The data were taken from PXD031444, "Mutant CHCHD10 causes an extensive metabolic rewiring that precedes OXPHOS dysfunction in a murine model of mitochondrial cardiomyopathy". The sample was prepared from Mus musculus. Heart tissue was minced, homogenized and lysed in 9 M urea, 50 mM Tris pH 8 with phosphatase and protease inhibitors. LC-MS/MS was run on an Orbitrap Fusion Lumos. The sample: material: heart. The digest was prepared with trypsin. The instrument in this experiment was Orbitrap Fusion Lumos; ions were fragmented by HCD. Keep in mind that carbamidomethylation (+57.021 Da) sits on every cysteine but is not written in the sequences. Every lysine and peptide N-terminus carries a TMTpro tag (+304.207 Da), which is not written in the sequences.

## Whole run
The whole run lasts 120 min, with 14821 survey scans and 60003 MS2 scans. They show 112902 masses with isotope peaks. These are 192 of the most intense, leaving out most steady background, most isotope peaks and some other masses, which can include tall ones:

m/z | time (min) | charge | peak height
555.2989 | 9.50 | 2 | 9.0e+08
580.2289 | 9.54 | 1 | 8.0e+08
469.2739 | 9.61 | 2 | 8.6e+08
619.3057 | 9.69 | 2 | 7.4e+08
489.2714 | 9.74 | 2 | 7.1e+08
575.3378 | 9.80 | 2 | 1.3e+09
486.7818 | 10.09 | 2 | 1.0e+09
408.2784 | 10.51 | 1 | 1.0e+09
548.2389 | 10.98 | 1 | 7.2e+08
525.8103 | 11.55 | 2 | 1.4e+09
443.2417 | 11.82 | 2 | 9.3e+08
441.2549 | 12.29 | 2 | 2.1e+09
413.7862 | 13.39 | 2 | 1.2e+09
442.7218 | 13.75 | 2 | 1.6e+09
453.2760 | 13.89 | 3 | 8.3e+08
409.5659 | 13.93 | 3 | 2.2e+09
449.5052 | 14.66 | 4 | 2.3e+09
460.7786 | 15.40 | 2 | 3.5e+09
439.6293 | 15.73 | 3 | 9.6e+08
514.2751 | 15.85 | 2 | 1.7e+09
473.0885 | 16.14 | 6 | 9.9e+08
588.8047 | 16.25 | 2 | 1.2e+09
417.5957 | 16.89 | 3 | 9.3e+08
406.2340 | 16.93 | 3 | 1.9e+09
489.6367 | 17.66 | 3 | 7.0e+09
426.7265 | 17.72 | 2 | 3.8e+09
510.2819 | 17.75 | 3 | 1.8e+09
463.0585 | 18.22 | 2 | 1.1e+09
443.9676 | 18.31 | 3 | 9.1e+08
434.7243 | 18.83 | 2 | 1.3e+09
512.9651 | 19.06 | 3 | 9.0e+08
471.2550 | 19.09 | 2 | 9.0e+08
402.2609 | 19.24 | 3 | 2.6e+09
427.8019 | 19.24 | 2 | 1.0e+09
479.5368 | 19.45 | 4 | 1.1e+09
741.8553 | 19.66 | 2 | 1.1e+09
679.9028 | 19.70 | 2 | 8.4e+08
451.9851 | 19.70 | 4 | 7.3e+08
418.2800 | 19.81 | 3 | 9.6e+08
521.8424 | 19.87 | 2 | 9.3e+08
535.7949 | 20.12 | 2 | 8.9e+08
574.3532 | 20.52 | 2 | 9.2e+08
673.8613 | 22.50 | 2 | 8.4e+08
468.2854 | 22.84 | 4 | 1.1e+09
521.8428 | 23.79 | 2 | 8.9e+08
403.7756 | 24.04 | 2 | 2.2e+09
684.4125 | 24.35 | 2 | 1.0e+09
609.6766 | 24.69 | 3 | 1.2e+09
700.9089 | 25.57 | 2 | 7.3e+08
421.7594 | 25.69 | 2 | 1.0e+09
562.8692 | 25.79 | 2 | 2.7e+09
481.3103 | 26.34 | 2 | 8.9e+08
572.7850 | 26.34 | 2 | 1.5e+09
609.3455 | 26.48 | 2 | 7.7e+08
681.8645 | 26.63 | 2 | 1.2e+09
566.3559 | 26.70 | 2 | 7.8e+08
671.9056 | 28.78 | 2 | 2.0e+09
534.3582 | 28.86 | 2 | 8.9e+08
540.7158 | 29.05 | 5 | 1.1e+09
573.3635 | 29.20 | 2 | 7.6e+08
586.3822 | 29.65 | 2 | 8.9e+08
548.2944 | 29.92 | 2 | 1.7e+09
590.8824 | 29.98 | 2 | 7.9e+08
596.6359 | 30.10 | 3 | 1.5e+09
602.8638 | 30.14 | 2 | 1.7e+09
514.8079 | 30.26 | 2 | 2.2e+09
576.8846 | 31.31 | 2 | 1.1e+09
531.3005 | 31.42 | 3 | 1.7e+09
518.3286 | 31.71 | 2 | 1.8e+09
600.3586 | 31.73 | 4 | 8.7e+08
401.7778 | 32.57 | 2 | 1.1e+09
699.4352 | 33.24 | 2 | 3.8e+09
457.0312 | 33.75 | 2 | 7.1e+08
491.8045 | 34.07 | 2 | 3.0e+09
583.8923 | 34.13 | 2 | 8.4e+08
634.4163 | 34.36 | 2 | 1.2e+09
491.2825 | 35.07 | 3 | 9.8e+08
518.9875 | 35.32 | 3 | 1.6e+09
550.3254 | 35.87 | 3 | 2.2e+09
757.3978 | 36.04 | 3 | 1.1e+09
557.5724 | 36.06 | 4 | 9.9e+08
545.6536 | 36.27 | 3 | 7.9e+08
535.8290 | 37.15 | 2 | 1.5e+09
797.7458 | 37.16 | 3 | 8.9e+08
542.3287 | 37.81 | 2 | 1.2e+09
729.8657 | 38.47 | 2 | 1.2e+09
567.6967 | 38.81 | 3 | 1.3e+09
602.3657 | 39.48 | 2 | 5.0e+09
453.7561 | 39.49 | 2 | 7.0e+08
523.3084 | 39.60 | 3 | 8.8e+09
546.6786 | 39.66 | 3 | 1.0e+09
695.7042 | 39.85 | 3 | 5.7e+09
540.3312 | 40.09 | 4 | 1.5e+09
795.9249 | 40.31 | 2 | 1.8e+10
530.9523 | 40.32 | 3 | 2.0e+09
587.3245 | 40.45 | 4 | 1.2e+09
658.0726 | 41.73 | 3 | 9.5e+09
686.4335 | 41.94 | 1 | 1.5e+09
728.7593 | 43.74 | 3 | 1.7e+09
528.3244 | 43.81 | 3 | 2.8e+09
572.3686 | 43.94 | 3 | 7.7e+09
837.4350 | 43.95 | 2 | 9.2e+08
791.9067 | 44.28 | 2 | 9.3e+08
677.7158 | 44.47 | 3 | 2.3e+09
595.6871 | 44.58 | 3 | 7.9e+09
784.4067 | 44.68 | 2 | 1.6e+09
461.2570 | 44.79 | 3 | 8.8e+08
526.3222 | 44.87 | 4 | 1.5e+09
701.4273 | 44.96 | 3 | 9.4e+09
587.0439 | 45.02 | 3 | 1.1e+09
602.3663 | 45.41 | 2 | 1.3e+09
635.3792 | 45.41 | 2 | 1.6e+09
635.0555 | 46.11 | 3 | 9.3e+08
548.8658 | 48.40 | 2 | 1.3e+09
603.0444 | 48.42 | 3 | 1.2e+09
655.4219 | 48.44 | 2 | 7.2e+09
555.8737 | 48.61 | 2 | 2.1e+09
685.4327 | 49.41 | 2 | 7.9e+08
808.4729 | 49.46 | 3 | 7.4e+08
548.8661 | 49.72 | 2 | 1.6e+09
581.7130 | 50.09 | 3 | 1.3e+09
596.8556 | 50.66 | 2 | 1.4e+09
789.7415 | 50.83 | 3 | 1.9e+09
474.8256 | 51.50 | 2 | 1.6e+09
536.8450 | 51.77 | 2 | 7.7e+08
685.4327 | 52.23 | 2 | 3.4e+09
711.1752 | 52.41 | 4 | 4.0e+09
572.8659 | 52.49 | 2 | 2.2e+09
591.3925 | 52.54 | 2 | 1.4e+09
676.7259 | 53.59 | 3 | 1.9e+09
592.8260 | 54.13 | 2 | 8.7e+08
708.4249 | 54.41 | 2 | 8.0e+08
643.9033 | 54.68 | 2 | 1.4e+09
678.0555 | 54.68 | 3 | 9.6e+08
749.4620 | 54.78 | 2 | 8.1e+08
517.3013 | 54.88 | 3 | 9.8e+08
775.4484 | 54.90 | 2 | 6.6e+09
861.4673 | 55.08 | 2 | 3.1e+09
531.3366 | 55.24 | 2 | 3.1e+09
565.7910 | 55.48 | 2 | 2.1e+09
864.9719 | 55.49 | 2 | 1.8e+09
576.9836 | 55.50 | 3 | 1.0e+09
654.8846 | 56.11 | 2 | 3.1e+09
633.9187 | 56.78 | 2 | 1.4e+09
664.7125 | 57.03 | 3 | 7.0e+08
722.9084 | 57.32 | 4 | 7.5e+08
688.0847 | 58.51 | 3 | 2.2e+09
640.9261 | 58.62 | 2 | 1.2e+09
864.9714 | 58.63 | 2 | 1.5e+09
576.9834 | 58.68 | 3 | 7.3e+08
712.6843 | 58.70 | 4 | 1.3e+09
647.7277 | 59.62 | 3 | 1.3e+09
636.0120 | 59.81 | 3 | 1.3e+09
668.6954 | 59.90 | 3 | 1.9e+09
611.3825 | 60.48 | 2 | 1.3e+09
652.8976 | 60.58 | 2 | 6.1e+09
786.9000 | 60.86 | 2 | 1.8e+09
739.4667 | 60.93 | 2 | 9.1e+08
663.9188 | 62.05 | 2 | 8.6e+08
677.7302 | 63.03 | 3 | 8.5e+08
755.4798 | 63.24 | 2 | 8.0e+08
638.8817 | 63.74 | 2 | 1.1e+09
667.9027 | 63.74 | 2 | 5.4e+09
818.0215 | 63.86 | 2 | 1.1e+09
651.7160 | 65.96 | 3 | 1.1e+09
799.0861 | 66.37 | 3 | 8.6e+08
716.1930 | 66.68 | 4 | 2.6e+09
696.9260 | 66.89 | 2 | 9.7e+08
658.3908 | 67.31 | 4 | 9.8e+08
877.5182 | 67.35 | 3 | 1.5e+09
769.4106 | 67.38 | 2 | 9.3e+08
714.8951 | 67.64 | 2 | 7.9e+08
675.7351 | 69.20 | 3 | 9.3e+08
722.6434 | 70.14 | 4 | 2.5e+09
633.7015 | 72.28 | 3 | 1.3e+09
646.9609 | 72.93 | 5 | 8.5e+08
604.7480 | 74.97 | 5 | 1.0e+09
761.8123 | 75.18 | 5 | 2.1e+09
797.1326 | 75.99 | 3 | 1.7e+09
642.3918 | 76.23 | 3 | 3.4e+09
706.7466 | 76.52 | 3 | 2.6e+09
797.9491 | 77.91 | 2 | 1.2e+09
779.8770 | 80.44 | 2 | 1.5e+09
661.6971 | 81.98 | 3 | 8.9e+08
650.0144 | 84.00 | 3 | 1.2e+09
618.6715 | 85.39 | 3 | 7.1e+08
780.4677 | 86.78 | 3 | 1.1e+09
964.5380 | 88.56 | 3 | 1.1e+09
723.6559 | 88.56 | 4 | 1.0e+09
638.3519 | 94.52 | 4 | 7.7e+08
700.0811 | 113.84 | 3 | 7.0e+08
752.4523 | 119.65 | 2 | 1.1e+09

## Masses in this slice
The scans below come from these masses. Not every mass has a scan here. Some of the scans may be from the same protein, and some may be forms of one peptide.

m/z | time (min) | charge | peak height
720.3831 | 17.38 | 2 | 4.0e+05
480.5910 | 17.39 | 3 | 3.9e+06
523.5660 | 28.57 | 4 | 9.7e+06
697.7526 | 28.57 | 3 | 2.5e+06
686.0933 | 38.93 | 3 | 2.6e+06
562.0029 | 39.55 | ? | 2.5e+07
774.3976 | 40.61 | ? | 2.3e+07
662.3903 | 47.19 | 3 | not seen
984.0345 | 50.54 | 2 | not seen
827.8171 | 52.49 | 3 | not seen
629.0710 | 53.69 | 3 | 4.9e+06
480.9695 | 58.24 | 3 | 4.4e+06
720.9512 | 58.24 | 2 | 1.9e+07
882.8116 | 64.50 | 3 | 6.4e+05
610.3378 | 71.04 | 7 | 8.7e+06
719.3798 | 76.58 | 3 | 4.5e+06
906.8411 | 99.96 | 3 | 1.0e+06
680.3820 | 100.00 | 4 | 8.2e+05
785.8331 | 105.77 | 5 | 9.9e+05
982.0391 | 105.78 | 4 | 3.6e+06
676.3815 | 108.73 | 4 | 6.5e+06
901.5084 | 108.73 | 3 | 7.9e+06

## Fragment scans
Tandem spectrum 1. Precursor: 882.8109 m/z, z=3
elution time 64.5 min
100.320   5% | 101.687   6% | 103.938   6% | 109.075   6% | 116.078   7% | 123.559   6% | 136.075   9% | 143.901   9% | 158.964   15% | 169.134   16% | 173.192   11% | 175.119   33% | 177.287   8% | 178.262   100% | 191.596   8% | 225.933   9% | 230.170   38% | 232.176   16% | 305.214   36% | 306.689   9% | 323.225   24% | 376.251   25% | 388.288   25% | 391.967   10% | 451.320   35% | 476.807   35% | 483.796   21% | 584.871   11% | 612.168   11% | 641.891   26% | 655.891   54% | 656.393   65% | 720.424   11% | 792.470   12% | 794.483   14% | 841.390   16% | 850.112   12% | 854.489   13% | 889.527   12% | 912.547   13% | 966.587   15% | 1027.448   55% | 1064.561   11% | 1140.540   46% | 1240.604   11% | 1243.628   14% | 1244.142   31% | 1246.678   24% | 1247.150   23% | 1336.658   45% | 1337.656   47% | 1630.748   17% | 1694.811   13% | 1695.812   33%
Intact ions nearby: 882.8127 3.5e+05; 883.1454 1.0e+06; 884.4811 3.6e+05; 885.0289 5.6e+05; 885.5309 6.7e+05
Sequences that fit: {"AGSKPFNPVLGETYECIR": "highly likely, 90%"}
Source protein: Oxysterol-binding protein-related protein 3 (Osbpl3, Q9DBS9) (or a close relative)
Assignments: 136.075: imm(Y), 175.119: y1, 305.214: cleaved tag, 376.251: b1, 476.807: b4++, 655.891: b7++, 656.393: b7++ iso1, 841.390: y6, 1027.448: y8, 1140.540: y9, 1336.658: y11, 1337.656: y11 iso1, 1694.811: y14

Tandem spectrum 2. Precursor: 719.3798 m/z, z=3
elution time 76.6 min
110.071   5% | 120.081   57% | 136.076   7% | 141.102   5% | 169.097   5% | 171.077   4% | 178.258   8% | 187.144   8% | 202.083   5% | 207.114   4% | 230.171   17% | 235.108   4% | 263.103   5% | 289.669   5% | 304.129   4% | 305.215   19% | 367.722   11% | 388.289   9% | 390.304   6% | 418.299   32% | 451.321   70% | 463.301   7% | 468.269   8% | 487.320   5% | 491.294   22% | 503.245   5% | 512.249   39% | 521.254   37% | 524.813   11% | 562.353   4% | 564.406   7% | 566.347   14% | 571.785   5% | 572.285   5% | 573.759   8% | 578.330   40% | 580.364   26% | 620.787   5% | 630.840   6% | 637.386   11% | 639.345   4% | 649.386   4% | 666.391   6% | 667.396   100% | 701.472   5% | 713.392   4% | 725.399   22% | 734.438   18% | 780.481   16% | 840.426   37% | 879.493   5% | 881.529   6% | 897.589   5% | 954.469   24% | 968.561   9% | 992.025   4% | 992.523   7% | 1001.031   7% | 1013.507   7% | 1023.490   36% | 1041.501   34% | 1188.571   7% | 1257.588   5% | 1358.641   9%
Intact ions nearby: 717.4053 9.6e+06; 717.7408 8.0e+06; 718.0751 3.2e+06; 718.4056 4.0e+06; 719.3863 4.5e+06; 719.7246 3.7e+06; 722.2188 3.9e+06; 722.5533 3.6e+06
Sequences that fit: {"LCFDNSFSTISEK": "almost certain, 99%"}
Source protein: Transmembrane emp24 domain-containing protein 1 (Tmed1, Q3V009)
Assignments: 120.081: imm(F), 202.083: internal NS, 207.114: internal SF-CO, 235.108: internal SF, 263.103: internal FD, 305.215: cleaved tag, 390.304: a1, 418.299: b1, 451.321: y1, 562.353: y2-H2O, 578.330: b2, 580.364: y2, 649.386: y3-H2O, 667.396: y3, 725.399: b3, 780.481: y4, 840.426: b4, 881.529: y5, 954.469: b5, 968.561: y6, 1013.507: a6, 1023.490: b6-H2O, 1041.501: b6, 1188.571: b7, 1257.588: b8-H2O, 1358.641: b9-H2O

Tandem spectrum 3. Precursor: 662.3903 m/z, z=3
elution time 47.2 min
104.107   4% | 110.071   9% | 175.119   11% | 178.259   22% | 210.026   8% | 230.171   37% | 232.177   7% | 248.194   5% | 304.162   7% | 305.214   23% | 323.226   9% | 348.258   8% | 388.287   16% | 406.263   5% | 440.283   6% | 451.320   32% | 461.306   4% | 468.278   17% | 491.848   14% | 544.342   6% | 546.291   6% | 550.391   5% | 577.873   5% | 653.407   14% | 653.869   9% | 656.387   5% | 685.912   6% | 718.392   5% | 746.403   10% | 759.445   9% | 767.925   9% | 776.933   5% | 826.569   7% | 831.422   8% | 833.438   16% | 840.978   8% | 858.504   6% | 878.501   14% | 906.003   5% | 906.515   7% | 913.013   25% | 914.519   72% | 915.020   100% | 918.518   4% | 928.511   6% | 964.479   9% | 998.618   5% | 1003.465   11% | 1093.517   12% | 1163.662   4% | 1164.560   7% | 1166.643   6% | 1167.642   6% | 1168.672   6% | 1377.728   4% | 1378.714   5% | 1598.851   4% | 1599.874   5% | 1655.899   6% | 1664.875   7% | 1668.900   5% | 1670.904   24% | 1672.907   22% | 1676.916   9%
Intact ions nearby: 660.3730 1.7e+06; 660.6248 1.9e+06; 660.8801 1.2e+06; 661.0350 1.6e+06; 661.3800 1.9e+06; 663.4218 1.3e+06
Sequences that fit: {"YFSEGDKVK": "almost certain, 99%"}
Source protein: Inosine-5'-monophosphate dehydrogenase 1 (Impdh1, P50096)
Assignments: 305.214: cleaved tag, 440.283: a1, 451.320: y1, 468.278: b1, 491.848: y3++, 550.391: y2, 577.873: y5++, 656.387: precursor-H2O+++, 685.912: y7++, 718.392: b7++, 759.445: y8++, 767.925: b8++, 831.422: b4, 1003.465: b6

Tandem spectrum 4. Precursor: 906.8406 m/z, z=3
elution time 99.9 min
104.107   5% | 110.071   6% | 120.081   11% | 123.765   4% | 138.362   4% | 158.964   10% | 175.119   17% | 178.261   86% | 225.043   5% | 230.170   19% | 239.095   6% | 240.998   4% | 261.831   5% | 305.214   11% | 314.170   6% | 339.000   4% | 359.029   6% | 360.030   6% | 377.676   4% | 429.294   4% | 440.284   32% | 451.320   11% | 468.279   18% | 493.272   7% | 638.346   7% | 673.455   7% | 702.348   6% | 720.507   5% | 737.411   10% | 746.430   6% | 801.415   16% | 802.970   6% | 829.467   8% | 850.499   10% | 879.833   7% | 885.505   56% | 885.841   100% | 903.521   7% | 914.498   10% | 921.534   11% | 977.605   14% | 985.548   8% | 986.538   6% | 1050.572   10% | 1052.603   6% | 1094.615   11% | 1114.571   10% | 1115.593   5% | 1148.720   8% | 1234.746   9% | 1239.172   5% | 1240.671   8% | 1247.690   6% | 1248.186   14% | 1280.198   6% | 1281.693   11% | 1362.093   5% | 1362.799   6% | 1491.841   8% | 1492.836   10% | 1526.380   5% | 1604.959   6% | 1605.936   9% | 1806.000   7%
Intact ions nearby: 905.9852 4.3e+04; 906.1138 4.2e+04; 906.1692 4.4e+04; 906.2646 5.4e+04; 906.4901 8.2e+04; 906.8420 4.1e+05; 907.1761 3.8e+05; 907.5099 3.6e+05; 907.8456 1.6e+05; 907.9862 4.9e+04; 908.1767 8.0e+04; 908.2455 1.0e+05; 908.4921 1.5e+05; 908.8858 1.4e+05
Sequences that fit: {"YM(ox)SVIAELEQSGLGAELKR": "almost certain, 99%"}
Source protein: ATP synthase mitochondrial F1 complex assembly factor 1 (Atpaf1, Q811I0)
Assignments: 175.119: y1, 305.214: cleaved tag, 314.170: internal IAE, 440.284: a1, 468.279: b1, 638.346: b3-CH4SO, 702.348: b3, 720.507: y3, 737.411: b4-CH4SO, 746.430: y11++, 801.415: b4, 802.970: y12++, 850.499: b5-CH4SO, 885.505: precursor-CH4SO+++, 885.841: precursor-CH4SO+++ iso1, 914.498: b5, 921.534: b6-CH4SO, 977.605: y6, 985.548: b6, 1052.603: y17++, 1114.571: b7, 1234.746: y9, 1362.799: y10, 1491.841: y11, 1492.836: y11 iso1

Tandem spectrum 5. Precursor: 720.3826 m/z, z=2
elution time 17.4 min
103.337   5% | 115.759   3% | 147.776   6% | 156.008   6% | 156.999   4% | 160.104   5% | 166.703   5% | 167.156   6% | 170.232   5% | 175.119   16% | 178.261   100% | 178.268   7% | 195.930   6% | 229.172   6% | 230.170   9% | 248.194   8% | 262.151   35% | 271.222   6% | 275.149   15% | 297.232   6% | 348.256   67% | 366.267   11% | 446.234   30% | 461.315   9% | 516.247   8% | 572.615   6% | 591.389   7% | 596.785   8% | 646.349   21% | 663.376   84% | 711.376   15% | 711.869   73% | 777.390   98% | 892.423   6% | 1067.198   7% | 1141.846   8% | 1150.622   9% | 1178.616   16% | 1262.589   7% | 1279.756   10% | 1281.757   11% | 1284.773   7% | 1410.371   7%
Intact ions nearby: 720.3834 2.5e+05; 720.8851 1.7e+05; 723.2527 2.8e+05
Sequences that fit: {"RSDPAAFESR": "highly likely, 95%"}
Source protein: ATP synthase mitochondrial F1 complex assembly factor 1 (Atpaf1, Q811I0)
Assignments: 175.119: y1, 262.151: y2, 461.315: b1, 516.247: internal PAAFE, 646.349: b3-NH3, 663.376: b3, 711.376: precursor-H2O++, 711.869: precursor-NH3++, 777.390: y7, 892.423: y8, 1150.622: a8, 1178.616: b8

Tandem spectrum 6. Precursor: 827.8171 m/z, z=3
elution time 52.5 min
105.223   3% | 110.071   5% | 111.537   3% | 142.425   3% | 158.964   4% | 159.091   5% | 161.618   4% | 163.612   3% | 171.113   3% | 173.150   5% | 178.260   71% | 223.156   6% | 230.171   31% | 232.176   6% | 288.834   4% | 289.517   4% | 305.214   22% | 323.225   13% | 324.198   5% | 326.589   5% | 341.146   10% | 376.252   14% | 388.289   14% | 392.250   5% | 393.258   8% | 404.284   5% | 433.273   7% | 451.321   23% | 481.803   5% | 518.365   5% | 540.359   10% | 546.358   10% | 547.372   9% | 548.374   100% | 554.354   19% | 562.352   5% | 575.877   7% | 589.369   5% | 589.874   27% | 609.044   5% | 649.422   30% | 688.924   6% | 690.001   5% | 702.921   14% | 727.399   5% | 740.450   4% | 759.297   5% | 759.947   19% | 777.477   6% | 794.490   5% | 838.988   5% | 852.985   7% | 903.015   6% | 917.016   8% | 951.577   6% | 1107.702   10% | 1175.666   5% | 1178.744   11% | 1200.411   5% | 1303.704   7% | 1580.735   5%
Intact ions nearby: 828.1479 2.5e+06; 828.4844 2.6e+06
Sequences that fit: {"AGLKEAPENWQTPK": "almost certain, 99%"}
Source protein: Small ribosomal subunit protein mS38 (Aurkaip1, Q9DCJ7)
Assignments: 159.091: imm(W), 171.113: internal GL, 305.214: cleaved tag, 341.146: internal PEN, 376.252: b1, 433.273: b2, 451.321: y1, 518.365: a3, 546.358: b3, 548.374: y2, 554.354: b5++, 562.352: internal KE, 589.874: b6++, 649.422: y3, 702.921: b8++, 759.947: b9++, 777.477: y4, 852.985: b10++, 917.016: b11++, 1107.702: b5, 1178.744: b6, 1303.704: y8

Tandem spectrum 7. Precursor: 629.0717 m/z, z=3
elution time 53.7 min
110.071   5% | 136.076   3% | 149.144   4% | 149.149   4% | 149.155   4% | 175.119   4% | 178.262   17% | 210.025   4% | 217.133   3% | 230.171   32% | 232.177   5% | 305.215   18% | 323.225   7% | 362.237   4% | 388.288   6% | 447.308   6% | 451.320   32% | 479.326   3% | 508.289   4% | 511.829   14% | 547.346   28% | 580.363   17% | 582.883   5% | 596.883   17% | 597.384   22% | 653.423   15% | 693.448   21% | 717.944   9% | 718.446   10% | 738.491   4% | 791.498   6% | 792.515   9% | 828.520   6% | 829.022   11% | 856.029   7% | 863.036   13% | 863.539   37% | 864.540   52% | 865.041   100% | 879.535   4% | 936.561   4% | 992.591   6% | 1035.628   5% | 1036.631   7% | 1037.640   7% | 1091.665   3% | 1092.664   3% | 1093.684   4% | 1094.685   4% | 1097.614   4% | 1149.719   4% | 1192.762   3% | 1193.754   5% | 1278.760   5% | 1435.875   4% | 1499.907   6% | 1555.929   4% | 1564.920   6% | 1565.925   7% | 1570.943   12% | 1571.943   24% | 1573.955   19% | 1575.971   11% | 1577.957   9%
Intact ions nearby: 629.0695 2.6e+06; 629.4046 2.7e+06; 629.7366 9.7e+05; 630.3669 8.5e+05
Sequences that fit: {"GKVEAVLEK": "almost certain, 99%"}
Source protein: Bifunctional polynucleotide phosphatase/kinase (Pnkp, Q9JLV6)
Assignments: 305.215: cleaved tag, 362.237: b1, 447.308: b3++, 451.320: y1, 511.829: b4++, 547.346: b5++, 580.363: y2, 596.883: b6++, 597.384: b6++ iso1, 653.423: b7++, 693.448: y3, 717.944: b8++, 718.446: b8++ iso1, 792.515: y4, 992.591: y6, 1091.665: y7, 1092.664: y7 iso1, 1093.684: b5, 1094.685: b5 iso1, 1192.762: b6

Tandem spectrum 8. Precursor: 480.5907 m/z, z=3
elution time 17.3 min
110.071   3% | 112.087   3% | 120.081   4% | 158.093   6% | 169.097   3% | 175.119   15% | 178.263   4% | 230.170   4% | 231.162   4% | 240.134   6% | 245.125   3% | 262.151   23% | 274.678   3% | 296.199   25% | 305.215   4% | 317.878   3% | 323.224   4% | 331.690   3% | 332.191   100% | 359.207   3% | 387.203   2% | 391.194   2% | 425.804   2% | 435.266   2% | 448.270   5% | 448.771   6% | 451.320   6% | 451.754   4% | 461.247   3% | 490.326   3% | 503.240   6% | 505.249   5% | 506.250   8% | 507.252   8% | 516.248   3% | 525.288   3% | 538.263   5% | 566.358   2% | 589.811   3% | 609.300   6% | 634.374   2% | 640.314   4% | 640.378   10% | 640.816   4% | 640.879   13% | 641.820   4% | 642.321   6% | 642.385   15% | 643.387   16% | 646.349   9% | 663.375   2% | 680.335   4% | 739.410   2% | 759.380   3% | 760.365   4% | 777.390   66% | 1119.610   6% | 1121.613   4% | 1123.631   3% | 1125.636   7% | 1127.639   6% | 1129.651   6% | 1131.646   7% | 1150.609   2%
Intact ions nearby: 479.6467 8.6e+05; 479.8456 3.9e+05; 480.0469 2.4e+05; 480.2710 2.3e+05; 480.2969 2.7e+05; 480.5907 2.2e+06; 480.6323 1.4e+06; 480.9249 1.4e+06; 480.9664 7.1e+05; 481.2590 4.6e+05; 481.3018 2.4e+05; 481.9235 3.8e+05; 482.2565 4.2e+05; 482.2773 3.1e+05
The same neutral mass as scan 5, at another charge and at about the same time. The peaks in common include scan 5's b3, y1, y2 and y7.
Sequences that fit: {"RSDPAAFESR": "almost certain, 99%"}
Source protein: ATP synthase mitochondrial F1 complex assembly factor 1 (Atpaf1, Q811I0)
Assignments: 112.087: imm(R-NH3), 120.081: imm(F), 158.093: y1-NH3, 169.097: internal PA, 175.119: y1, 231.162: b1++, 240.134: internal PAA, 245.125: y2-NH3, 262.151: y2, 274.678: b2++, 305.215: cleaved tag, 332.191: b3++, 387.203: internal PAAF, 391.194: y3, 451.754: b6++, 516.248: internal PAAFE, 525.288: b7++, 538.263: y4, 589.811: b8++, 609.300: y5, 646.349: b3-NH3, 663.375: b3, 680.335: y6, 759.380: y7-H2O, 760.365: y7-NH3, 777.390: y7

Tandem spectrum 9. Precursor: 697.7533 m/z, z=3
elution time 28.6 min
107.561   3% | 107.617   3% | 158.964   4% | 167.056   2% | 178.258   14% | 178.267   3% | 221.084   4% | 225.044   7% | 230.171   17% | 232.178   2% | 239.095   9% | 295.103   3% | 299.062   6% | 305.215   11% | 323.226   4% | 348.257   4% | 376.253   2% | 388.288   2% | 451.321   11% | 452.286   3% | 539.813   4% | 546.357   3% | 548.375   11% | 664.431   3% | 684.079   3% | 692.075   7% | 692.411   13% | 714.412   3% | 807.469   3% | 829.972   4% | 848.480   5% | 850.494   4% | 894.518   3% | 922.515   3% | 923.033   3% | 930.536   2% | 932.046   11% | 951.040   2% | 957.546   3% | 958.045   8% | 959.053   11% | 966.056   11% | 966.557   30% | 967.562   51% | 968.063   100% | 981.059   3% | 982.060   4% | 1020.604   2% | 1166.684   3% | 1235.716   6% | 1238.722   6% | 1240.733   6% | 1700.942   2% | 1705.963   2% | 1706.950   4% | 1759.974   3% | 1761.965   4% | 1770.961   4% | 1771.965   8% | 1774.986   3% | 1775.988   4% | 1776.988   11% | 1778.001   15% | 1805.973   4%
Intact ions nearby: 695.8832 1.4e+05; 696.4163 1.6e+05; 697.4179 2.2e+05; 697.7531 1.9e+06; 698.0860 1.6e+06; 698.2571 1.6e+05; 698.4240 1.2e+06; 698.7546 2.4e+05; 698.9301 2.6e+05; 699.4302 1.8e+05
Sequences that fit: {"FKEREENVK": "highly likely, 90%"}
Source protein: Cullin-associated NEDD8-dissociated protein 1 (Cand1, Q6ZQ38) (or a close relative)
Assignments: 305.215: cleaved tag, 451.321: y1, 452.286: b1, 539.813: y6++, 664.431: y3, 692.075: precursor-NH3+++, 692.411: precursor-NH3+++ iso1, 714.412: b6++, 922.515: y5
Probable co-eluting peptide: AGISTNPK, charge 2, m/z 698.43; its peaks: 546.357: b3, 548.375: y2, 848.480: b6, 850.494: y5, 1020.604: y7

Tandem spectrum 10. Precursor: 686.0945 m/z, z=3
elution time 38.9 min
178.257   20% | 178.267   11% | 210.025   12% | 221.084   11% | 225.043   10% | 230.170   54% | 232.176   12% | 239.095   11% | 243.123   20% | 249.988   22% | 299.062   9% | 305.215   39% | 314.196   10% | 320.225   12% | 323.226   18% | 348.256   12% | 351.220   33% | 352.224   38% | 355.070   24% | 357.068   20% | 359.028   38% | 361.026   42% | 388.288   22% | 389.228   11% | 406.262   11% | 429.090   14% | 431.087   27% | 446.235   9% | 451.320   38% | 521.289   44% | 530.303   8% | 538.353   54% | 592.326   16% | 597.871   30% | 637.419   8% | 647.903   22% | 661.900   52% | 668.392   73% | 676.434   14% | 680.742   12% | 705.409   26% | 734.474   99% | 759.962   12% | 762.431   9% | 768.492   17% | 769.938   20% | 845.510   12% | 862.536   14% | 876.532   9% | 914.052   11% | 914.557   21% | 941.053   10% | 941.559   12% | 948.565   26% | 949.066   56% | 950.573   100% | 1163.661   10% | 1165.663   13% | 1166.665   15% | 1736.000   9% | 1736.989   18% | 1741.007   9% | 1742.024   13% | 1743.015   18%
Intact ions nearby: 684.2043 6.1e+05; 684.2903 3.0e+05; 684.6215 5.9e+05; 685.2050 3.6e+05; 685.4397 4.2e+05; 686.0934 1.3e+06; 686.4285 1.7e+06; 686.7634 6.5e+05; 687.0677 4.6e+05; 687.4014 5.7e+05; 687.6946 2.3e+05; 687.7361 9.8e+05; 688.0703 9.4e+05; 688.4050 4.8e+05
Sequences that fit: {"TDALGKQPVSK": "almost certain, 99%"}
Source protein: ATP synthase mitochondrial F1 complex assembly factor 1 (Atpaf1, Q811I0)
Assignments: 305.215: cleaved tag, 406.262: b1, 451.320: y1, 521.289: b2, 538.353: y2, 592.326: b3, 597.871: b6++, 637.419: y3, 661.900: b7++, 676.434: y7++, 705.409: b4, 734.474: y4, 759.962: b9++, 762.431: b5, 768.492: y9++, 845.510: y5-NH3, 862.536: y5

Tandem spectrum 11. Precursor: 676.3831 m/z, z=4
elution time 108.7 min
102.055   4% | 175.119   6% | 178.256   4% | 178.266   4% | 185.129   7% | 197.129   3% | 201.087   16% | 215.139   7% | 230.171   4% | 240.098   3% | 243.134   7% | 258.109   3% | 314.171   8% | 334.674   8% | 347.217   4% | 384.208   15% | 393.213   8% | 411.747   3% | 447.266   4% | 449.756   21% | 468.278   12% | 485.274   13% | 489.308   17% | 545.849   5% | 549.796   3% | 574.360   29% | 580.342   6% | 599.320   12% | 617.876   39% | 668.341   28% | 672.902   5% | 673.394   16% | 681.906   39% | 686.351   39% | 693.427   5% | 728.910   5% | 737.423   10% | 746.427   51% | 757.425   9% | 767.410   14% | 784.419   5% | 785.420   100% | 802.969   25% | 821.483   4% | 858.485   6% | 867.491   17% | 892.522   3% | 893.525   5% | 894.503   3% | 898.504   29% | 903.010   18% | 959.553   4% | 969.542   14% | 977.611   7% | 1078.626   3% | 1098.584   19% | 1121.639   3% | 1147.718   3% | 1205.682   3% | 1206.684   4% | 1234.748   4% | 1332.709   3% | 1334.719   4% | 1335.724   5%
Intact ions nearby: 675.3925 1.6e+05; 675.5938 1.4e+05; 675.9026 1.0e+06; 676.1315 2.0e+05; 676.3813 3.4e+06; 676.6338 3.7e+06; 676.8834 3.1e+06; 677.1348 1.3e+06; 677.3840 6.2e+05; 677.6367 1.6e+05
Compared with scan 4, this peptide measures about 16.00 Da lighter. The peaks in common include scan 4's b1, y1, y6, y9, y11++ and y12++. Shifted by that mass: scan 4's b3 to 686.351, b4 to 785.420, b5 to 898.504, b6 to 969.542, b7 to 1098.584.
Sequences that fit: {"YMSVIAELEQSGLGAELKR": "almost certain, 99%"}
Source protein: ATP synthase mitochondrial F1 complex assembly factor 1 (Atpaf1, Q811I0)
Assignments: 102.055: imm(E), 175.119: y1, 185.129: internal IA, 201.087: internal AE, 215.139: internal EL-CO, 240.098: internal EQ-H2O, 243.134: internal EL, 258.109: internal EQ, 314.171: internal IAE, 468.278: b1, 489.308: y6++, 545.849: y7++, 574.360: y8++, 599.320: b2, 617.876: y9++, 668.341: b3-H2O, 672.902: y10-H2O++, 673.394: y10-NH3++, 681.906: y10++, 686.351: b3, 737.423: y11-H2O++, 746.427: y11++, 757.425: a4, 767.410: b4-H2O, 785.420: b4, 802.969: y12++, 858.485: y13-H2O++, 867.491: y13++, 894.503: y14-NH3++, 898.504: b5, 903.010: y14++, 959.553: y15++, 969.542: b6, 977.611: y6, 1098.584: b7, 1147.718: y8, 1234.748: y9

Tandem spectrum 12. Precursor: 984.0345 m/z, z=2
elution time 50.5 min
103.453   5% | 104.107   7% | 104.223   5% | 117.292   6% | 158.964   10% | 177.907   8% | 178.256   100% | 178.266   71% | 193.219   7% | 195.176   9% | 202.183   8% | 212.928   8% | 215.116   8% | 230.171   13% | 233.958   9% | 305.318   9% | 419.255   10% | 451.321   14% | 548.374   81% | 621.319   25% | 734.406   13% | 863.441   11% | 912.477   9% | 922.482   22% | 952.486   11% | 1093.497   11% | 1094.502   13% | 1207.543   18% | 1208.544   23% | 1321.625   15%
Sequences that fit: {"NSDIEDDNIVPK": "almost certain, 99%"}
Source protein: DCC-interacting protein 13-beta (Appl2, Q8K3G9)
Assignments: 419.255: b1, 451.321: y1, 548.374: y2, 621.319: b3, 734.406: b4, 863.441: b5, 1093.497: b7, 1094.502: b7 iso1, 1207.543: b8, 1208.544: b8 iso1

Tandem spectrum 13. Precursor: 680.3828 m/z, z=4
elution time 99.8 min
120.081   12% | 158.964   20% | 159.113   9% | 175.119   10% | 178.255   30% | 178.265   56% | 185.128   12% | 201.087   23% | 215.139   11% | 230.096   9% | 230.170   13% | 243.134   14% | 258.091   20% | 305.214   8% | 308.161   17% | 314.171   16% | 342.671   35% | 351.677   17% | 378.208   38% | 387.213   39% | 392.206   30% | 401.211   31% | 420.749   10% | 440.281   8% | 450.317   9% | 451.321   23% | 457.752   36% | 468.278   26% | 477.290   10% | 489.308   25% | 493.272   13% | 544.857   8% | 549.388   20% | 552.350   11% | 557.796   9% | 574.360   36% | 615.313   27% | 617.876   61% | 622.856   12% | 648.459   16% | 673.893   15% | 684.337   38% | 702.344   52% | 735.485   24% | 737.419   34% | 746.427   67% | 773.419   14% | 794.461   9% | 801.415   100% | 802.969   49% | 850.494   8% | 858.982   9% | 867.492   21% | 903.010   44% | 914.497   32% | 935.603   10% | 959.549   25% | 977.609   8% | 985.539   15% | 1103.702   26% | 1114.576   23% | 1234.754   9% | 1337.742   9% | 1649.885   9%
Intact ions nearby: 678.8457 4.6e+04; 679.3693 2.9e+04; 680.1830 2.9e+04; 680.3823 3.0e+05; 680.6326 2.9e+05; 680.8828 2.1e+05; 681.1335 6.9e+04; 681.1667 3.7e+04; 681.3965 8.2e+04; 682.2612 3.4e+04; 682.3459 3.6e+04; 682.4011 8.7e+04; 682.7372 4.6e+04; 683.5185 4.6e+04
The same neutral mass as scan 4, at another charge and at about the same time. Shared peaks include scan 4's b5, b6, b7, y1, y6, y9, y11++ and y12++.
Sequences that fit: {"YM(ox)SVIAELEQSGLGAELKR": "almost certain, 99%"}
Source protein: ATP synthase mitochondrial F1 complex assembly factor 1 (Atpaf1, Q811I0)
Assignments: 175.119: y1, 185.128: internal IA, 201.087: internal AE, 215.139: internal EL-CO, 243.134: internal EL, 305.214: cleaved tag, 314.171: internal IAE, 440.281: a1, 468.278: b1, 489.308: y6++, 574.360: y8++, 615.313: b2, 617.876: y9++, 684.337: b3-H2O, 702.344: b3, 737.419: y11-H2O++, 746.427: y11++, 773.419: a4, 794.461: y12-NH3++, 801.415: b4, 802.969: y12++, 850.494: b5-CH4SO, 858.982: y13-NH3++, 867.492: y13++, 903.010: y14++, 914.497: b5, 959.549: y15++, 977.609: y6, 985.539: b6, 1114.576: b7, 1234.754: y9

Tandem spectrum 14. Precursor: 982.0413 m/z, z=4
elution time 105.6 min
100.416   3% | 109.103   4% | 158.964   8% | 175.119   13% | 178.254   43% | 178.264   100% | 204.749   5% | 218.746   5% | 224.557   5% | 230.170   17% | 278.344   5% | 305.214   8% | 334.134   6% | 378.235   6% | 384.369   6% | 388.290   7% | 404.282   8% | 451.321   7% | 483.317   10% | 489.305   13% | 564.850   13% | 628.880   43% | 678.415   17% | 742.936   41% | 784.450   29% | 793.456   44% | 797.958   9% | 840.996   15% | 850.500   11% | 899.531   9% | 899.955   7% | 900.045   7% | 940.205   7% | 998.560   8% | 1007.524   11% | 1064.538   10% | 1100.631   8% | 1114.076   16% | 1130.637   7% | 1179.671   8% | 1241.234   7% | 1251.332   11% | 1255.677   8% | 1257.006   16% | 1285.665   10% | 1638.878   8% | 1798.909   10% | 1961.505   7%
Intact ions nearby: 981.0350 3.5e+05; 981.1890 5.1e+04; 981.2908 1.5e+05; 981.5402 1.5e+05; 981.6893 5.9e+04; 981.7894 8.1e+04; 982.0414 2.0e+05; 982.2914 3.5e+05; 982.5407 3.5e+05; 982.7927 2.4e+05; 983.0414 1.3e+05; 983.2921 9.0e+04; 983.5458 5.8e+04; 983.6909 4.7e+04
Sequences that fit: {"VKEYQVETIVDTLCTNMLSDKEQLR": "almost certain, 99%"}
Source protein: Cullin-associated NEDD8-dissociated protein 1 (Cand1, Q6ZQ38)
Assignments: 175.119: y1, 305.214: cleaved tag, 404.282: b1, 483.317: b3++, 489.305: y5++, 564.850: b4++, 628.880: b5++, 678.415: b6++, 742.936: b7++, 784.450: b8-H2O++, 793.456: b8++, 840.996: b9-H2O++, 899.531: b10++, 899.955: y12++, 998.560: b12-H2O++, 1064.538: y15++, 1114.076: y16++, 1179.671: y7, 1285.665: y19++, 1638.878: y11, 1798.909: y12

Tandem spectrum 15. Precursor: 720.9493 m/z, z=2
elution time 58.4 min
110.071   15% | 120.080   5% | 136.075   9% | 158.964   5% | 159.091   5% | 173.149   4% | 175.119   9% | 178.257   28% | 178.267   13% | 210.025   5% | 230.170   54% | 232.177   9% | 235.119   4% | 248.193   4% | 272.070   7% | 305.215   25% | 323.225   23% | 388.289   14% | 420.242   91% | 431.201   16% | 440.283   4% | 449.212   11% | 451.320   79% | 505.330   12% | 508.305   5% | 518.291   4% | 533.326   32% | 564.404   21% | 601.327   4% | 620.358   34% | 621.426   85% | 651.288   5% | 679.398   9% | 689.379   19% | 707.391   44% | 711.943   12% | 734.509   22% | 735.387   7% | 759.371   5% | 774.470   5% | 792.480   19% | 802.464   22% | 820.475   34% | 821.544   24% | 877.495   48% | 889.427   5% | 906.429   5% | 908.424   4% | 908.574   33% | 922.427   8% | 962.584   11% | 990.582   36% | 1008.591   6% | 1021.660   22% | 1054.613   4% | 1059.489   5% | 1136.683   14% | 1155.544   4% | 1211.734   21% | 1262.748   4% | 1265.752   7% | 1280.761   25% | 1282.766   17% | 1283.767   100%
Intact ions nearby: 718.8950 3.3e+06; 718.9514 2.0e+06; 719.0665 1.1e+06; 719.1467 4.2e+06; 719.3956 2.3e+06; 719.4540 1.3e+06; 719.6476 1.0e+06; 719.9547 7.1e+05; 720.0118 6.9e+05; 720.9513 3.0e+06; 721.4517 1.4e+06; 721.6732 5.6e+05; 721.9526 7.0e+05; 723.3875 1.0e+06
Sequences that fit: {"DISSIGLK": "almost certain, 99%"}
Source protein: Cullin-associated NEDD8-dissociated protein 1 (Cand1, Q6ZQ38)
Assignments: 305.215: cleaved tag, 420.242: b1, 451.320: y1, 505.330: a2, 533.326: b2, 564.404: y2, 620.358: b3, 621.426: y3, 679.398: a4, 689.379: b4-H2O, 707.391: b4, 711.943: precursor-H2O++, 734.509: y4, 792.480: a5, 802.464: b5-H2O, 820.475: b5, 821.544: y5, 877.495: b6, 908.574: y6, 962.584: a7, 990.582: b7, 1021.660: y7

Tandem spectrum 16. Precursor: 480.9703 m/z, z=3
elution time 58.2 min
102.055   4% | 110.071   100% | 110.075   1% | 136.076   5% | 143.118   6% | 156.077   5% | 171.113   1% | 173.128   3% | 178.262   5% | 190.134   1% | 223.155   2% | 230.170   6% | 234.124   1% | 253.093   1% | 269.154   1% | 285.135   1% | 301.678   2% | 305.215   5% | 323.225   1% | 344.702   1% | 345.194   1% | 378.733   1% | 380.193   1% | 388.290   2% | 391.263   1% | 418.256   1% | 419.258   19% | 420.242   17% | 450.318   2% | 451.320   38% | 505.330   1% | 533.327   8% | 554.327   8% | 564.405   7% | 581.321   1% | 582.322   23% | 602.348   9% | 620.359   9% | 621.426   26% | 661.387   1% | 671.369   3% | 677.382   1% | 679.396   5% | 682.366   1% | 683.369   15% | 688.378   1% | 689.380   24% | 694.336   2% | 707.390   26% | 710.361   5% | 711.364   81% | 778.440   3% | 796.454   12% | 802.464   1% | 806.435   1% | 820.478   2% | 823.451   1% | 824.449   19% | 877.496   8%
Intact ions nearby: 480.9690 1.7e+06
Same neutral mass as scan 15, in a different charge state and at about the same time. Shared peaks include scan 15's b2, b3, b4, b5, b6, y1, y2 and y3.
Sequences that fit: {"DISSIGLK": "almost certain, 99%"}
Source protein: Cullin-associated NEDD8-dissociated protein 1 (Cand1, Q6ZQ38)
Assignments: 305.215: cleaved tag, 420.242: b1, 451.320: y1, 505.330: a2, 533.327: b2, 564.405: y2, 602.348: b3-H2O, 620.359: b3, 621.426: y3, 679.396: a4, 689.380: b4-H2O, 707.390: b4, 802.464: b5-H2O, 820.478: b5, 877.496: b6

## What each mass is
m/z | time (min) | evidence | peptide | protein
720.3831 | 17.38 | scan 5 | RSDPAAFESR | Atpaf1
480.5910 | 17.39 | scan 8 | RSDPAAFESR | Atpaf1
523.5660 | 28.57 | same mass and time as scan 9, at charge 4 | FKEREENVK | Cand1 (or a close relative)
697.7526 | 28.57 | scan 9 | FKEREENVK | Cand1 (or a close relative)
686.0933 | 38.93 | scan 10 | TDALGKQPVSK | Atpaf1
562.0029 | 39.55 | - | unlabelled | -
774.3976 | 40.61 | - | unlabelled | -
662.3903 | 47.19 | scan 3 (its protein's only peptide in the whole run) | YFSEGDKVK | Impdh1 (rests on one peptide)
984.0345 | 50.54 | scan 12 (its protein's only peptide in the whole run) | NSDIEDDNIVPK | Appl2 (rests on one peptide)
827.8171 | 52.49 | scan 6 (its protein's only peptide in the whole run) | AGLKEAPENWQTPK | Aurkaip1 (rests on one peptide)
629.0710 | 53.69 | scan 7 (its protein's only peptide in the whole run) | GKVEAVLEK | Pnkp (rests on one peptide)
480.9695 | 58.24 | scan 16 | DISSIGLK | Cand1
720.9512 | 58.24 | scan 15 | DISSIGLK | Cand1
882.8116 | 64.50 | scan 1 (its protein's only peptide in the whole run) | AGSKPFNPVLGETYECIR | Osbpl3 (or a close relative) (rests on one peptide)
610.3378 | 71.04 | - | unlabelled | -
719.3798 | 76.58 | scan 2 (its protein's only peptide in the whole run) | LCFDNSFSTISEK | Tmed1 (rests on one peptide)
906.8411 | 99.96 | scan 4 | YM(ox)SVIAELEQSGLGAELKR | Atpaf1
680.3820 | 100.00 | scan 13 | YM(ox)SVIAELEQSGLGAELKR | Atpaf1
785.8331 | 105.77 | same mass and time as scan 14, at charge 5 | VKEYQVETIVDTLCTNMLSDKEQLR | Cand1
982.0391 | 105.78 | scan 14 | VKEYQVETIVDTLCTNMLSDKEQLR | Cand1
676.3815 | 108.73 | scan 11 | YMSVIAELEQSGLGAELKR | Atpaf1
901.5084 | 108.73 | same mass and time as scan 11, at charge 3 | YMSVIAELEQSGLGAELKR | Atpaf1

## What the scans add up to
- Scans 4, 5, 8, 10, 11 and 13: 3 peptides of ATP synthase mitochondrial F1 complex assembly factor 1 (Atpaf1, Q811I0). These scans cover residues 85-94, 122-132 and 299-317 of its 324 residues.
- Scans 9, 14, 15 and 16: 3 peptides of Cullin-associated NEDD8-dissociated protein 1 (Cand1, Q6ZQ38). These scans cover residues 79-111 and 383-391 of its 1230 residues. 1 of the peptides could also come from a close relative.